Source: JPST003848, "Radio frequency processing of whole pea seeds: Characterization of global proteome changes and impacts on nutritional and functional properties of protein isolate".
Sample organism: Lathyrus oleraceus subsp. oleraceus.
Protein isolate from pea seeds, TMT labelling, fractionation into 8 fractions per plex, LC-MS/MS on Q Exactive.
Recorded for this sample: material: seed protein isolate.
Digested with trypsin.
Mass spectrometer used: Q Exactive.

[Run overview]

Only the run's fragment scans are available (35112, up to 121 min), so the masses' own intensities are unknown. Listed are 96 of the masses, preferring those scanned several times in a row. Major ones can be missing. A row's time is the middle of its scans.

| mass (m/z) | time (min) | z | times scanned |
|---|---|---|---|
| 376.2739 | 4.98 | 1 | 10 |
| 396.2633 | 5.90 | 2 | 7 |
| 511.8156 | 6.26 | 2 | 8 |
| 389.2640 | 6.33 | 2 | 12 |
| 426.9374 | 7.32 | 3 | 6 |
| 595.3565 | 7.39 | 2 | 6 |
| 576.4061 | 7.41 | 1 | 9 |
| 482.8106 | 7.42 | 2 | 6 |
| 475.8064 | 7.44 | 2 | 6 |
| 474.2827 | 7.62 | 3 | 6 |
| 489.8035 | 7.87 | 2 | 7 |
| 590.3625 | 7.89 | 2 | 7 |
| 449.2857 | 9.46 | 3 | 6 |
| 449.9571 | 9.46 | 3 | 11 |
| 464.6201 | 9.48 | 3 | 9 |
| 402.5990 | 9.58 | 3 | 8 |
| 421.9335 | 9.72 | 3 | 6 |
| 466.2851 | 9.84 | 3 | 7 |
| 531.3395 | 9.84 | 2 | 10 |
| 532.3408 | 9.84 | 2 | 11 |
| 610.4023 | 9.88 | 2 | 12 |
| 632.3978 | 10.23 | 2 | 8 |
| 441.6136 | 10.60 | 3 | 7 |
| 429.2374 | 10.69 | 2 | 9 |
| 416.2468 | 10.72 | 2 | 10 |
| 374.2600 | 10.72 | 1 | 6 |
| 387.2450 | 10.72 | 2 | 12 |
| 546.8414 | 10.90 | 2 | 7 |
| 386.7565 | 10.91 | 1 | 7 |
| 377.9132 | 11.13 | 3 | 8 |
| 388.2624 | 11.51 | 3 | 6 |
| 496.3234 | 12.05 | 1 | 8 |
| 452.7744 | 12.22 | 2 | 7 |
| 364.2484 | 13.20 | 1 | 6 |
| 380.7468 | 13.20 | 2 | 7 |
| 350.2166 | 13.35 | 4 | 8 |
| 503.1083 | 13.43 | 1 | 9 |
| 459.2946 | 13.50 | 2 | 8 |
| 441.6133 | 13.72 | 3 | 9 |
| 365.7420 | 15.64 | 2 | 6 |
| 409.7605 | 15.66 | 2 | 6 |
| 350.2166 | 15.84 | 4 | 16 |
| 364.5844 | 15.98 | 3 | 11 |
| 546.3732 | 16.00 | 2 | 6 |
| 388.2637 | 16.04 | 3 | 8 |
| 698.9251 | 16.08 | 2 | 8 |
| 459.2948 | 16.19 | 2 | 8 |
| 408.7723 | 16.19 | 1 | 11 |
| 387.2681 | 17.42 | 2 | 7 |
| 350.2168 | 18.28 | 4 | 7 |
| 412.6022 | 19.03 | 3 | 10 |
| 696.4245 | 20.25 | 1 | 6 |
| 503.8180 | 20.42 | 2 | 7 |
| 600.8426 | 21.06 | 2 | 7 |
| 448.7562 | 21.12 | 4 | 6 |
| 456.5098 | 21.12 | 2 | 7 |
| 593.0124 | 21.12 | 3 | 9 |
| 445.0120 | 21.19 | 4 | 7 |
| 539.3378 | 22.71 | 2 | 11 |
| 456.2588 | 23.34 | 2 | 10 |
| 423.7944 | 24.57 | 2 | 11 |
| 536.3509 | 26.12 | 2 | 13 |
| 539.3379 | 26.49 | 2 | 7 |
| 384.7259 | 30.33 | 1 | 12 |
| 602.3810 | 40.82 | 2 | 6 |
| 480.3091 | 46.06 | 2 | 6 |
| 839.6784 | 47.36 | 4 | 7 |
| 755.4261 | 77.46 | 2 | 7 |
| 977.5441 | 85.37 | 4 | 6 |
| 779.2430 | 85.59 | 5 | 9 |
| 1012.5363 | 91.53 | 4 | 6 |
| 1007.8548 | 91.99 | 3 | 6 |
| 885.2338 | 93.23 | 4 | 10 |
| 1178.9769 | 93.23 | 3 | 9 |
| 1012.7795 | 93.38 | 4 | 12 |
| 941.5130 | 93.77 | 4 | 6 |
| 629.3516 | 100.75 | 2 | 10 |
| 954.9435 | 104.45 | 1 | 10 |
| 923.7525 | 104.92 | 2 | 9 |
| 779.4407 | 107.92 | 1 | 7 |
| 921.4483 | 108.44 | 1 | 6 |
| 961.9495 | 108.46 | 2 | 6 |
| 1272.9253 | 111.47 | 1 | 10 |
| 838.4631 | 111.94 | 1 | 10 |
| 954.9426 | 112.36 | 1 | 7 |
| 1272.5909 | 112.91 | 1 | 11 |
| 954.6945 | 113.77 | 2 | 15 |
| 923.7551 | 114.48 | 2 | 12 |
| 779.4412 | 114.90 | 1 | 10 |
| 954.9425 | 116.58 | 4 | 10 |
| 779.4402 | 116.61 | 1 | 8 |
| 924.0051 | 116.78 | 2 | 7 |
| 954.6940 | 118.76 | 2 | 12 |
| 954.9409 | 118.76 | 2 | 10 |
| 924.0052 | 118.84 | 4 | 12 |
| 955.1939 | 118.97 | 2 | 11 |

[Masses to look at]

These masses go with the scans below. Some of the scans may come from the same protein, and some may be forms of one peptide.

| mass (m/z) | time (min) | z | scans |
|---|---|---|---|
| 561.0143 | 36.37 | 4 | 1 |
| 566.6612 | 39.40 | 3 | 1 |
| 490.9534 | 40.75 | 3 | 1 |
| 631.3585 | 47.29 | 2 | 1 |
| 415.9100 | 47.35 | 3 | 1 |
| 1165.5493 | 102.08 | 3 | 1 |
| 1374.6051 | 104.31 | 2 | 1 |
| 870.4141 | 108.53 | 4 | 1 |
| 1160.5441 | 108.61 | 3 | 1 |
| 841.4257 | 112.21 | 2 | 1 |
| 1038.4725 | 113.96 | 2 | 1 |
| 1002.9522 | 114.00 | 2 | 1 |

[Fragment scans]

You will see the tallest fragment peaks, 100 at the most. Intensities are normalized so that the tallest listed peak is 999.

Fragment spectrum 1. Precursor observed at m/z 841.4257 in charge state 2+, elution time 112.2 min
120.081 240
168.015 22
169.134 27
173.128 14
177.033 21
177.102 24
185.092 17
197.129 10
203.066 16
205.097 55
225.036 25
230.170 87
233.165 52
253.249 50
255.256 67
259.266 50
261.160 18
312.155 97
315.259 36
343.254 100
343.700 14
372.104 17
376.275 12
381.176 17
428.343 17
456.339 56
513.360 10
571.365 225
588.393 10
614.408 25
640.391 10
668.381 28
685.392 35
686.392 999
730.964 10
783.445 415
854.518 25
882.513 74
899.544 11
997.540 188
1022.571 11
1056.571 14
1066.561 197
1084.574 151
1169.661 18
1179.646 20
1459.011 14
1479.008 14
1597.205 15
Peaks accounted for:
168.015	y1+ +C[+45.9877]
225.036	y2+ +G
372.104	y3+ +F
343.254	b1+ +[+229.1629]-L
456.339	b2+ +L
571.365	b3+ +D
686.392	b4+ +D
783.445	b5+ +P
882.513	b6+ +V
997.540	b7+ +D
1084.574	b8+ +S
668.381	b4-H2O+
1066.561	b8-H2O+
1179.646	b9-H2O+
315.259	a1+
428.343	a2+
854.518	a6+
1056.571	a8+
169.134	int PV-CO
177.102	int FG-CO
197.129	int PV
203.066	int DS
205.097	int FG
233.165	int IF-CO
261.160	int IF
312.155	int DPV
120.081	imm F
230.170	whole tag
What it could be:
1) [+229.1629]-LLDDPVDSIIFGC[+45.9877], 90%
From: Cupin type-1 domain-containing protein (KIW84_024656, A0A9D5BCZ9)

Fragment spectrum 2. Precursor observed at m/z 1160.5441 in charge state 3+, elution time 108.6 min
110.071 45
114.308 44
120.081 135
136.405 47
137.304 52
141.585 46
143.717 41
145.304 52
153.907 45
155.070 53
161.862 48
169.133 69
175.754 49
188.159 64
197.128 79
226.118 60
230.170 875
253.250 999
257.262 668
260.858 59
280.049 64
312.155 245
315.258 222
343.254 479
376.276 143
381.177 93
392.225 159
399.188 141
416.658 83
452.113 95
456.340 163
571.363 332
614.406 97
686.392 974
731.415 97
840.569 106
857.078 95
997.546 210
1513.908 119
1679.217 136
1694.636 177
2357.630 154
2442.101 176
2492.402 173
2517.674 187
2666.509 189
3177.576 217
Peaks accounted for:
376.276	y1+ +K[+229.1629]
343.254	b1+ +[+229.1629]-L
456.340	b2+ +L
571.363	b3+ +D
686.392	b4+ +D
997.546	b7+ +PVD
315.258	a1+
312.155	int DPV
399.188	int PVDS
120.081	imm F
230.170	whole tag
What it could be:
1) [+229.1629]-LLDDPVDSIIFGC[+45.9877]SSC[+45.9877]AEEEERLMEK[+229.1629] isolated at M+1, 60%
From: Cupin type-1 domain-containing protein (KIW84_024656, A0A9D5BCZ9), if the peptide is right

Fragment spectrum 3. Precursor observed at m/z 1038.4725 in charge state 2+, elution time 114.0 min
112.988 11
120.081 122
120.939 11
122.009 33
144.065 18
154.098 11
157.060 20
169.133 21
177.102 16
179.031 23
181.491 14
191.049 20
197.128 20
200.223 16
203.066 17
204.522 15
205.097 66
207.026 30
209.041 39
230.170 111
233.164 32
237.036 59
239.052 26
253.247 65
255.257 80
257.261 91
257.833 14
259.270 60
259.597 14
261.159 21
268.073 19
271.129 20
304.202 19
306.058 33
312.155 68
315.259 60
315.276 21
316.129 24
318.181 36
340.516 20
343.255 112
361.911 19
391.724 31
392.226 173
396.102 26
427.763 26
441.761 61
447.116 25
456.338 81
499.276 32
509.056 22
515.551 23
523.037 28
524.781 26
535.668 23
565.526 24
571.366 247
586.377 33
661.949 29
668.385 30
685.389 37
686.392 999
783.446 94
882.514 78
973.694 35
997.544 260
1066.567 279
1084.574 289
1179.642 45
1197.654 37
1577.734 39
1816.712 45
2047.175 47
Compared with scan 1, the neutral mass is about 394.09 Da heavier. Shared peaks include scan 1's b1+, b2+, b3+, b4+, b5+, b6+, b7+ and b8+.
Peaks accounted for:
239.052	y2+ +C[+45.9877]A
343.255	b1+ +[+229.1629]-L
456.338	b2+ +L
571.366	b3+ +D
686.392	b4+ +D
783.446	b5+ +P
882.514	b6+ +V
997.544	b7+ +D
1084.574	b8+ +S
1197.654	b9+ +I
668.385	b4-H2O+
1066.567	b8-H2O+
1179.642	b9-H2O+
315.259	a1+
169.133	int PV-CO
177.102	int FG-CO
179.031	int GC[+45.9877]-CO
197.128	int PV
203.066	int DS
205.097	int FG
207.026	int GC[+45.9877]
209.041	int C[+45.9877]S-CO
233.164	int IF-CO
237.036	int C[+45.9877]S
261.159	int IF
312.155	int DPV
318.181	int IFG
120.081	imm F
230.170	whole tag
What it could be:
1) [+229.1629]-LLDDPVDSIIFGC[+45.9877]SSC[+45.9877]A, 90%
From: Cupin type-1 domain-containing protein (KIW84_024656, A0A9D5BCZ9)

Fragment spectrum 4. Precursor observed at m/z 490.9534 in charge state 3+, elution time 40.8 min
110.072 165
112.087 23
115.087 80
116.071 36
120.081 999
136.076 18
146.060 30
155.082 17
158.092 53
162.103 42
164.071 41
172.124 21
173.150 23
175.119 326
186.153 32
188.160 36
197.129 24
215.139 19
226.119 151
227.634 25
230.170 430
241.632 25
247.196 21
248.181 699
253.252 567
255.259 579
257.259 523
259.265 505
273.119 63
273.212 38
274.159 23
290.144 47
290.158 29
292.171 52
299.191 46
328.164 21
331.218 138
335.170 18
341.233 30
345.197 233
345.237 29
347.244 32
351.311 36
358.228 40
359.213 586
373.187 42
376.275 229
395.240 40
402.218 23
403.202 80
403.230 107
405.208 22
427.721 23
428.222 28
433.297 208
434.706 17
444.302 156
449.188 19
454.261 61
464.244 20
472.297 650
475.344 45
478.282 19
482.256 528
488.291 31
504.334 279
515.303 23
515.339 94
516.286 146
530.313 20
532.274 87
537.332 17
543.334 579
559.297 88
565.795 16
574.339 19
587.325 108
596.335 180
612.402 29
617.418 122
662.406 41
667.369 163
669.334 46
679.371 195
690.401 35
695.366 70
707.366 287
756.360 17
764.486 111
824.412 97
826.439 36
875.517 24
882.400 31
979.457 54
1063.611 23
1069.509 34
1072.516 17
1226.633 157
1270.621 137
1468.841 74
Peaks accounted for:
376.275	y1+ +K(+229.16)
433.297	y2+ +G
504.334	y3+ +A
617.418	y4+ +L
764.486	y5+ +F
345.197	b1+ +(+229.16)-N(+0.98)
482.256	b2+ +H
241.632	b2++
290.158	b3++ +P
707.366	b4+ +Q
427.721	b5++ +F
875.517	y6-NH3+
464.244	b2-H2O+
454.261	a2+
679.371	a4+
373.187	int PQF
110.072	imm H
120.081	imm F
230.170	whole tag
What it could be:
1) (+229.16)-N(+0.98)HPQFLAGK(+229.16), 99%
From: Cupin type-1 domain-containing protein (KIW84_024656, A0A9D5BCZ9)

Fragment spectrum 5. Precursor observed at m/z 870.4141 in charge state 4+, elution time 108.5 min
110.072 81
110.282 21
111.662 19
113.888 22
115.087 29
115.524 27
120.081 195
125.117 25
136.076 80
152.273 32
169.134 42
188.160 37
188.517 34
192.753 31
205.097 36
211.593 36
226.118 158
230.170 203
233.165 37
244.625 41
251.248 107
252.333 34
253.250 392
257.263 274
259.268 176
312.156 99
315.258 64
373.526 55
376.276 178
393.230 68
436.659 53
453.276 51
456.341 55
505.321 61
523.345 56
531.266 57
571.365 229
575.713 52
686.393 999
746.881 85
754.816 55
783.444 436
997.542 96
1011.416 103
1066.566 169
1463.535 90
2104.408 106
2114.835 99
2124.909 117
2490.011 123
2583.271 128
Relative to scan 3, the neutral mass is about 1402.70 Da heavier. Shared peaks include scan 3's b2+, b3+, b4+, b5+ and b7+.
Peaks accounted for:
376.276	y1+ +K[+229.1629]
505.321	y2+ +E
453.276	y5++ +RLM
746.881	y10++
1011.416	y15++
456.341	b2+ +[+229.1629]-LL
571.365	b3+ +D
686.393	b4+ +D
783.444	b5+ +P
997.542	b7+ +VD
1066.566	b8-H2O+
315.258	a1+
205.097	int FG
312.156	int DPV
120.081	imm F
230.170	whole tag
What it could be:
1) [+229.1629]-LLDDPVDSIIFGC[+45.9877]SSC[+45.9877]AEEEERLMEK[+229.1629], 90%
From: Cupin type-1 domain-containing protein (KIW84_024656, A0A9D5BCZ9)

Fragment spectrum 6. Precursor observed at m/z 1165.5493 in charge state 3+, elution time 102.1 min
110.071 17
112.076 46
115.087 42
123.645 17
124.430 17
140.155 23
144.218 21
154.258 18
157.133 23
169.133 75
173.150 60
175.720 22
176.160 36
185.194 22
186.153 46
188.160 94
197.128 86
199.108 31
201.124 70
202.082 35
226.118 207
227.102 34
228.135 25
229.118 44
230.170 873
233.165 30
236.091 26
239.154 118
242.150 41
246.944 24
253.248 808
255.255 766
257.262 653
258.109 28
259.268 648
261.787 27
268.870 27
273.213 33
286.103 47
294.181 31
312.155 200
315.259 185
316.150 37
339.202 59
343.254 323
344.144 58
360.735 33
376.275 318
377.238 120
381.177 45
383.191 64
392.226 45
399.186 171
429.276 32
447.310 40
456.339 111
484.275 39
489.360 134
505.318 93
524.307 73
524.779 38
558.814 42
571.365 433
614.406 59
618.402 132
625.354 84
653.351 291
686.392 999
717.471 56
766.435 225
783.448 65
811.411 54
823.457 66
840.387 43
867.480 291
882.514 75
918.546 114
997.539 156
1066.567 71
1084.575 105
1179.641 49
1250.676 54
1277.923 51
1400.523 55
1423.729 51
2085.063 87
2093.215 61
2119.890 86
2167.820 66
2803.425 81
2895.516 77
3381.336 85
Compared with scan 5, this peptide measures about 16.00 Da heavier. The peaks in common include scan 5's b2+, b3+, b4+, b5+, b7+, y1+ and y2+.
Peaks accounted for:
376.275	y1+ +K[+229.1629]
505.318	y2+ +E
343.254	b1+ +[+229.1629]-L
456.339	b2+ +L
571.365	b3+ +D
686.392	b4+ +D
783.448	b5+ +P
882.514	b6+ +V
997.539	b7+ +D
1084.575	b8+ +S
1066.567	b8-H2O+
315.259	a1+
312.155	int DPV
316.150	int DSI
344.144	int LDD
399.186	int PVDS
625.354	int PVDSII
230.170	whole tag
What it could be:
1) [+229.1629]-LLDDPVDSIIFGC[+45.9877]SSC[+45.9877]AEEEERLM[+15.9949]EK[+229.1629], 90%
From: Cupin type-1 domain-containing protein (KIW84_024656, A0A9D5BCZ9)

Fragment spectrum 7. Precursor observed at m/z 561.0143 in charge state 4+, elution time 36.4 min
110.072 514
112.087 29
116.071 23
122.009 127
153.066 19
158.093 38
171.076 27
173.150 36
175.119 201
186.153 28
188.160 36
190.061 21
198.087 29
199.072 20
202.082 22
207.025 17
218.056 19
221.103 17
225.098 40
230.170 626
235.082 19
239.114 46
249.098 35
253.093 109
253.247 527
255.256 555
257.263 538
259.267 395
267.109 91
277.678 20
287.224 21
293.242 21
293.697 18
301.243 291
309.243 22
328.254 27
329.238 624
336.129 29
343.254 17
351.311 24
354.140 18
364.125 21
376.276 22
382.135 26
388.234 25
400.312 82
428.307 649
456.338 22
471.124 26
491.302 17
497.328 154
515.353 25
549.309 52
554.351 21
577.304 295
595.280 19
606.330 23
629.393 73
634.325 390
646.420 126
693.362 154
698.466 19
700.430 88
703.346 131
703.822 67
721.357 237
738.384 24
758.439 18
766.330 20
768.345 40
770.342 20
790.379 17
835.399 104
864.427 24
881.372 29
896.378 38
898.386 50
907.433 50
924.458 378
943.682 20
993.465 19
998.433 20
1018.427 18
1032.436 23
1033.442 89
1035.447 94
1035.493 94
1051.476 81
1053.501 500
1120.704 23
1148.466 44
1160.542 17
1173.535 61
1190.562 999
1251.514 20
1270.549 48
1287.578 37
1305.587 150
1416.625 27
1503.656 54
Peaks accounted for:
175.119	y1+ +R
646.420	y3+ +NK[+229.1629]
388.234	y4++ +E
924.458	y5+ +C[+45.9877]
1053.501	y6+ +E
1190.562	y7+ +H
1305.587	y8+ +D
703.822	y9++ +T
329.238	b1+ +[+229.1629]-V
428.307	b2+ +V
577.304	b3+ +C[+45.9877]
634.325	b4+ +G
721.357	b5+ +S
835.399	b6+ +N
1051.476	b8+ +TD
158.093	y1-NH3+
515.353	y2-NH3+
629.393	y3-NH3+
758.439	y4-NH3+
907.433	y5-NH3+
1035.493	y6-H2O+
1173.535	y7-NH3+
1287.578	y8-H2O+
1503.656	y10-NH3+
703.346	b5-H2O+
301.243	a1+
400.312	a2+
549.309	a3+
606.330	a4+
693.362	a5+
202.082	int SN
207.025	int C[+45.9877]G
225.098	int DH-CO
239.114	int HE-CO
249.098	int HE-H2O
253.093	int DH
267.109	int HE
336.129	int TDH-H2O
354.140	int TDH
364.125	int DHE-H2O
382.135	int DHE
110.072	imm H
112.087	imm R-NH3
230.170	whole tag
What it could be:
1) [+229.1629]-VVC[+45.9877]GSNTDHEC[+45.9877]ENK[+229.1629]R, 90%
From: Cupin type-1 domain-containing protein (KIW84_024656, A0A9D5BCZ9)

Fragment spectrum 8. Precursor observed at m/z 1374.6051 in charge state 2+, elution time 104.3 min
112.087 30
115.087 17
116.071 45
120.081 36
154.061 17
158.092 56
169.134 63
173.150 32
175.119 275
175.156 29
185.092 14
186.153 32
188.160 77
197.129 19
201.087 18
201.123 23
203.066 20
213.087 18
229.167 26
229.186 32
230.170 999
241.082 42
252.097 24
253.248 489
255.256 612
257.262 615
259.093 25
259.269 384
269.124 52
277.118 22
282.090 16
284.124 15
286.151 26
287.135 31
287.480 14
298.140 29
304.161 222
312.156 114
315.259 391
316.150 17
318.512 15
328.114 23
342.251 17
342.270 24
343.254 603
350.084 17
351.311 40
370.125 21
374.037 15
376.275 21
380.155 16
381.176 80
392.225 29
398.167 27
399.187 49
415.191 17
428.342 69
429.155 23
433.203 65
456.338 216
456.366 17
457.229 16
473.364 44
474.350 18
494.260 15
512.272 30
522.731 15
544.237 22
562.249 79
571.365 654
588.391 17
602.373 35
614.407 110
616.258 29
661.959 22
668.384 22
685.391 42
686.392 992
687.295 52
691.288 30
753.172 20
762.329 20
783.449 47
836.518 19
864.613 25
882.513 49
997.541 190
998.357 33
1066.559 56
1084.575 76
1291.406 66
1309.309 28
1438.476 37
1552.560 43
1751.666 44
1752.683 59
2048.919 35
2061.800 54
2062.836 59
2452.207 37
Relative to scan 3, this peptide measures about 672.27 Da heavier. Shared peaks include scan 3's b1+, b2+, b3+, b4+, b5+, b6+, b7+ and b8+.
Peaks accounted for:
175.119	y1+ +R
304.161	y2+ +E
433.203	y3+ +E
562.249	y4+ +E
691.288	y5+ +E
762.329	y6+ +A
998.357	y8+ +SC[+45.9877]
1291.406	y11+ +GC[+45.9877]S
1438.476	y12+ +F
1751.666	y15+ +SII
2062.836	y18+ +PVD
343.254	b1+ +[+229.1629]-L
456.338	b2+ +L
571.365	b3+ +D
686.392	b4+ +D
783.449	b5+ +P
882.513	b6+ +V
997.541	b7+ +D
1084.575	b8+ +S
158.092	y1-NH3+
286.151	y2-H2O+
287.135	y2-NH3+
415.191	y3-H2O+
544.237	y4-H2O+
668.384	b4-H2O+
1066.559	b8-H2O+
315.259	a1+
428.342	a2+
169.134	int PV-CO
185.092	int DP-CO
197.129	int PV
201.087	int AE
201.123	int SI
203.066	int DS
213.087	int DP
241.082	int EE-H2O
259.093	int EE
298.140	int DSI-H2O
312.156	int DPV
316.150	int DSI
328.114	int DDP
350.084	int C[+45.9877]AE
399.187	int PVDS
512.272	int PVDSI
112.087	imm R-NH3
120.081	imm F
230.170	whole tag
1752.683	y15+ isotope
What it could be:
1) [+229.1629]-LLDDPVDSIIFGC[+45.9877]SSC[+45.9877]AEEEER, 90%
From: Cupin type-1 domain-containing protein (KIW84_024656, A0A9D5BCZ9)

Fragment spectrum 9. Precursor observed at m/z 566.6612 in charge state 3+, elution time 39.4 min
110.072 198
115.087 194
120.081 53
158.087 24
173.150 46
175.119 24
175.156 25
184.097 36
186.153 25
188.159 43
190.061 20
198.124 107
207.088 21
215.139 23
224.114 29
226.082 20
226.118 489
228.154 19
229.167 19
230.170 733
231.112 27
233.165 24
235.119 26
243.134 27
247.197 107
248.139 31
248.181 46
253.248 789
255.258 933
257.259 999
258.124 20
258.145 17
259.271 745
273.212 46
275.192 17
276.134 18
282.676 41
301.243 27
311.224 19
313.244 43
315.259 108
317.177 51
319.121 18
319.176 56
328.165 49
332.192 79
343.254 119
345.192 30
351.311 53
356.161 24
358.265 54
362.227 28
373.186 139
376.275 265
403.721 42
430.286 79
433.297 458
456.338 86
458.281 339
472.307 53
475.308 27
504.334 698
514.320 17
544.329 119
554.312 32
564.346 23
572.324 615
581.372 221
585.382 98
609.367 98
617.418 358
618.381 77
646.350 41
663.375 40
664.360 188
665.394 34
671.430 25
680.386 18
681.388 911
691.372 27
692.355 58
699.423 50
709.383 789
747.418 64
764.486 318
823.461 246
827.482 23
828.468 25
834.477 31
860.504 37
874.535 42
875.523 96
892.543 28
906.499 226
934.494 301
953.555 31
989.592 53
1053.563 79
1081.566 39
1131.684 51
Compared with scan 4, this peptide measures about 227.12 Da heavier. Recurring here: scan 4's y1+, y2+, y3+, y4+ and y5+. Moved by the same mass, divided by the ion's charge: that scan's b1+ to 572.324 (b2+ here), b2+ to 709.383 (b3+ here), b3++ to 403.721 (b4++ here), b4+ to 934.494 (b5+ here).
Peaks accounted for:
376.275	y1+ +K(+229.16)
433.297	y2+ +G
504.334	y3+ +A
617.418	y4+ +L
764.486	y5+ +F
892.543	y6+ +Q
989.592	y7+ +P
458.281	b1+ +(+229.16)-K(+100.02)
572.324	b2+ +N
709.383	b3+ +H
403.721	b4++ +P
934.494	b5+ +Q
1081.566	b6+ +F
358.265	y1-H2O+
875.523	y6-NH3+
554.312	b2-H2O+
691.372	b3-H2O+
692.355	b3-NH3+
430.286	a1+
544.329	a2+
681.388	a3+
906.499	a5+
1053.563	a6+
198.124	int PQ-CO
226.118	int PQ
235.119	int HP
248.139	int QF-CO
276.134	int QF
373.186	int PQF
110.072	imm H
120.081	imm F
230.170	whole tag
What it could be:
1) (+229.16)-K(+100.02)NHPQFLAGK(+229.16), 90%
From: Cupin type-1 domain-containing protein (KIW84_024656, A0A9D5BCZ9)

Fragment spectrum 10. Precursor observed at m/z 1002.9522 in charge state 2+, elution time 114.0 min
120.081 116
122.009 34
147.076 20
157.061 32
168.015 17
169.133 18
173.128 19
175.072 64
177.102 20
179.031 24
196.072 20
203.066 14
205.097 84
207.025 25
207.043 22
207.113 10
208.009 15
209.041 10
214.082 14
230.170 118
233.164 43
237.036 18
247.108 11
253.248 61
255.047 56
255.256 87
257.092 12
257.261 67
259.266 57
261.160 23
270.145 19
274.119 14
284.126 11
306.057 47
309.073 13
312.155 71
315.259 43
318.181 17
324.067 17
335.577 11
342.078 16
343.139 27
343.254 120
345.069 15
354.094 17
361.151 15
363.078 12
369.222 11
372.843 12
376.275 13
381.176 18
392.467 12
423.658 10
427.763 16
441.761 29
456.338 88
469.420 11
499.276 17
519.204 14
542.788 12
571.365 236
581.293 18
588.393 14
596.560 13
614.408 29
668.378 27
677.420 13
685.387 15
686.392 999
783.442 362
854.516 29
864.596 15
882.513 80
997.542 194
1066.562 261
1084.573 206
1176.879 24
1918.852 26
Against scan 3, this peptide measures about 71.04 Da lighter. Shared peaks include that scan's b1+, b2+, b3+, b4+, b5+, b6+, b7+ and b8+. Shifted by that mass: scan 3's y2+ to 168.015 (y1+ here).
Peaks accounted for:
168.015	y1+ +C[+45.9877]
255.047	y2+ +S
342.078	y3+ +S
343.254	b1+ +[+229.1629]-L
456.338	b2+ +L
571.365	b3+ +D
686.392	b4+ +D
783.442	b5+ +P
882.513	b6+ +V
997.542	b7+ +D
1084.573	b8+ +S
237.036	y2-H2O+
324.067	y3-H2O+
668.378	b4-H2O+
1066.562	b8-H2O+
315.259	a1+
854.516	a6+
147.076	int SS-CO
157.061	int SS-H2O
175.072	int SS
177.102	int FG-CO
179.031	int GC[+45.9877]-CO
203.066	int DS
205.097	int FG
207.025	int GC[+45.9877]
233.164	int IF-CO
261.160	int IF
312.155	int DPV
318.181	int IFG
354.094	int FGC[+45.9877]
120.081	imm F
230.170	whole tag
What it could be:
1) [+229.1629]-LLDDPVDSIIFGC[+45.9877]SSC[+45.9877], 90%
From: Cupin type-1 domain-containing protein (KIW84_024656, A0A9D5BCZ9)

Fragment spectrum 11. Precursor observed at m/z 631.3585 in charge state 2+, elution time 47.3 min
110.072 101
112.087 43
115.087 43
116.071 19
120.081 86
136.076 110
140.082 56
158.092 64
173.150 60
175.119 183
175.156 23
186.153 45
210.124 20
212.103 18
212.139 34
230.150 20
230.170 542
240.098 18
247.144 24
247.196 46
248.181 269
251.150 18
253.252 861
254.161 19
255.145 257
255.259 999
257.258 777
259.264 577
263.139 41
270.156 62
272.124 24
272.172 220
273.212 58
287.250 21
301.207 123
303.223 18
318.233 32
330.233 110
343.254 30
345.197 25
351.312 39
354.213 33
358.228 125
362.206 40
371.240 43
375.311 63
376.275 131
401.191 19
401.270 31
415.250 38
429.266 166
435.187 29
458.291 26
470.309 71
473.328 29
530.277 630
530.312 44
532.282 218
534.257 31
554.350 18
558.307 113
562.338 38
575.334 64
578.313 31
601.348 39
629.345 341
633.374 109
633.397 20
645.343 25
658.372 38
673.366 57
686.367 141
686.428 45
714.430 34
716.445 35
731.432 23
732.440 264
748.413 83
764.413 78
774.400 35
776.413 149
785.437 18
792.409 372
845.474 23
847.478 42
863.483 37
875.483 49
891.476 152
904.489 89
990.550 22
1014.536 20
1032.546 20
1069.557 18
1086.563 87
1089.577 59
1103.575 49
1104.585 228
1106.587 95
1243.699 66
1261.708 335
Peaks accounted for: -
What it could be: no reliable match

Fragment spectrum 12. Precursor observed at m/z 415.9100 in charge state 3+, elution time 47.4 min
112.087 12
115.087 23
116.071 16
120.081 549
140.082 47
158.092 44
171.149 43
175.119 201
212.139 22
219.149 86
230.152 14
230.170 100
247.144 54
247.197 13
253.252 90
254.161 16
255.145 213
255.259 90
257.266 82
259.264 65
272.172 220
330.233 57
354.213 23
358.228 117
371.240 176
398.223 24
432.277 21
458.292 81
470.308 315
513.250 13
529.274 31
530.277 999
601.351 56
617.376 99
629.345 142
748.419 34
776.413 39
Peaks accounted for:
175.119	y1+ +R
272.172	y2+ +P
371.240	y3+ +V
470.308	y4+ +V
617.376	y5+ +F
358.228	b1+ +(+229.16)-Q
530.277	b3+ +GD
629.345	b4+ +V
776.413	b5+ +F
158.092	y1-NH3+
254.161	y2-H2O+
255.145	y2-NH3+
354.213	y3-NH3+
398.223	b2-NH3+
513.250	b3-NH3+
330.233	a1+
601.351	a4+
748.419	a5+
219.149	int VF-CO
247.144	int VF
112.087	imm R-NH3
120.081	imm F
230.170	whole tag
What it could be:
1) (+229.16)-QGDVFVVPR, 99%
From: Cupin type-1 domain-containing protein (KIW84_024656, A0A9D5BCZ9)

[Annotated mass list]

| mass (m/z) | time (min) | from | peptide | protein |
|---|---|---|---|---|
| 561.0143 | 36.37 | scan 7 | [+229.1629]-VVC[+45.9877]GSNTDHEC[+45.9877]ENK[+229.1629]R | Cupin type-1 domain-containing protein (A0A9D5BCZ9) |
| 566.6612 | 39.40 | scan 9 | (+229.16)-K(+100.02)NHPQFLAGK(+229.16) | Cupin type-1 domain-containing protein (A0A9D5BCZ9) |
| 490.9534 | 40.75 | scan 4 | (+229.16)-N(+0.98)HPQFLAGK(+229.16) | Cupin type-1 domain-containing protein (A0A9D5BCZ9) |
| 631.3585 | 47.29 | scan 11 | unlabelled | - |
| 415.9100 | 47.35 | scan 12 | (+229.16)-QGDVFVVPR | Cupin type-1 domain-containing protein (A0A9D5BCZ9) |
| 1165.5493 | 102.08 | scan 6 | [+229.1629]-LLDDPVDSIIFGC[+45.9877]SSC[+45.9877]AEEEERLM[+15.9949]EK[+229.1629] | Cupin type-1 domain-containing protein (A0A9D5BCZ9) |
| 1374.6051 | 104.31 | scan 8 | [+229.1629]-LLDDPVDSIIFGC[+45.9877]SSC[+45.9877]AEEEER | Cupin type-1 domain-containing protein (A0A9D5BCZ9) |
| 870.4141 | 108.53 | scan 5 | [+229.1629]-LLDDPVDSIIFGC[+45.9877]SSC[+45.9877]AEEEERLMEK[+229.1629] | Cupin type-1 domain-containing protein (A0A9D5BCZ9) |
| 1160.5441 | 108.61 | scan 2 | [+229.1629]-LLDDPVDSIIFGC[+45.9877]SSC[+45.9877]AEEEERLMEK[+229.1629] isolated at M+1 (uncertain) | Cupin type-1 domain-containing protein (A0A9D5BCZ9), if the peptide is right |
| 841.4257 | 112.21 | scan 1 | [+229.1629]-LLDDPVDSIIFGC[+45.9877] | Cupin type-1 domain-containing protein (A0A9D5BCZ9) |
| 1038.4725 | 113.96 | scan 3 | [+229.1629]-LLDDPVDSIIFGC[+45.9877]SSC[+45.9877]A | Cupin type-1 domain-containing protein (A0A9D5BCZ9) |
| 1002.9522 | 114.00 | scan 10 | [+229.1629]-LLDDPVDSIIFGC[+45.9877]SSC[+45.9877] | Cupin type-1 domain-containing protein (A0A9D5BCZ9) |

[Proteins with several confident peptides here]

- Scans 1, 3, 4, 5, 6, 7, 8, 9, 10 and 12: 9 peptides of Cupin type-1 domain-containing protein (KIW84_024656, A0A9D5BCZ9). These scans cover residues 313-327, 332-340, 365-374 and 400-425 of its 822 residues. Scan 2 may belong here too.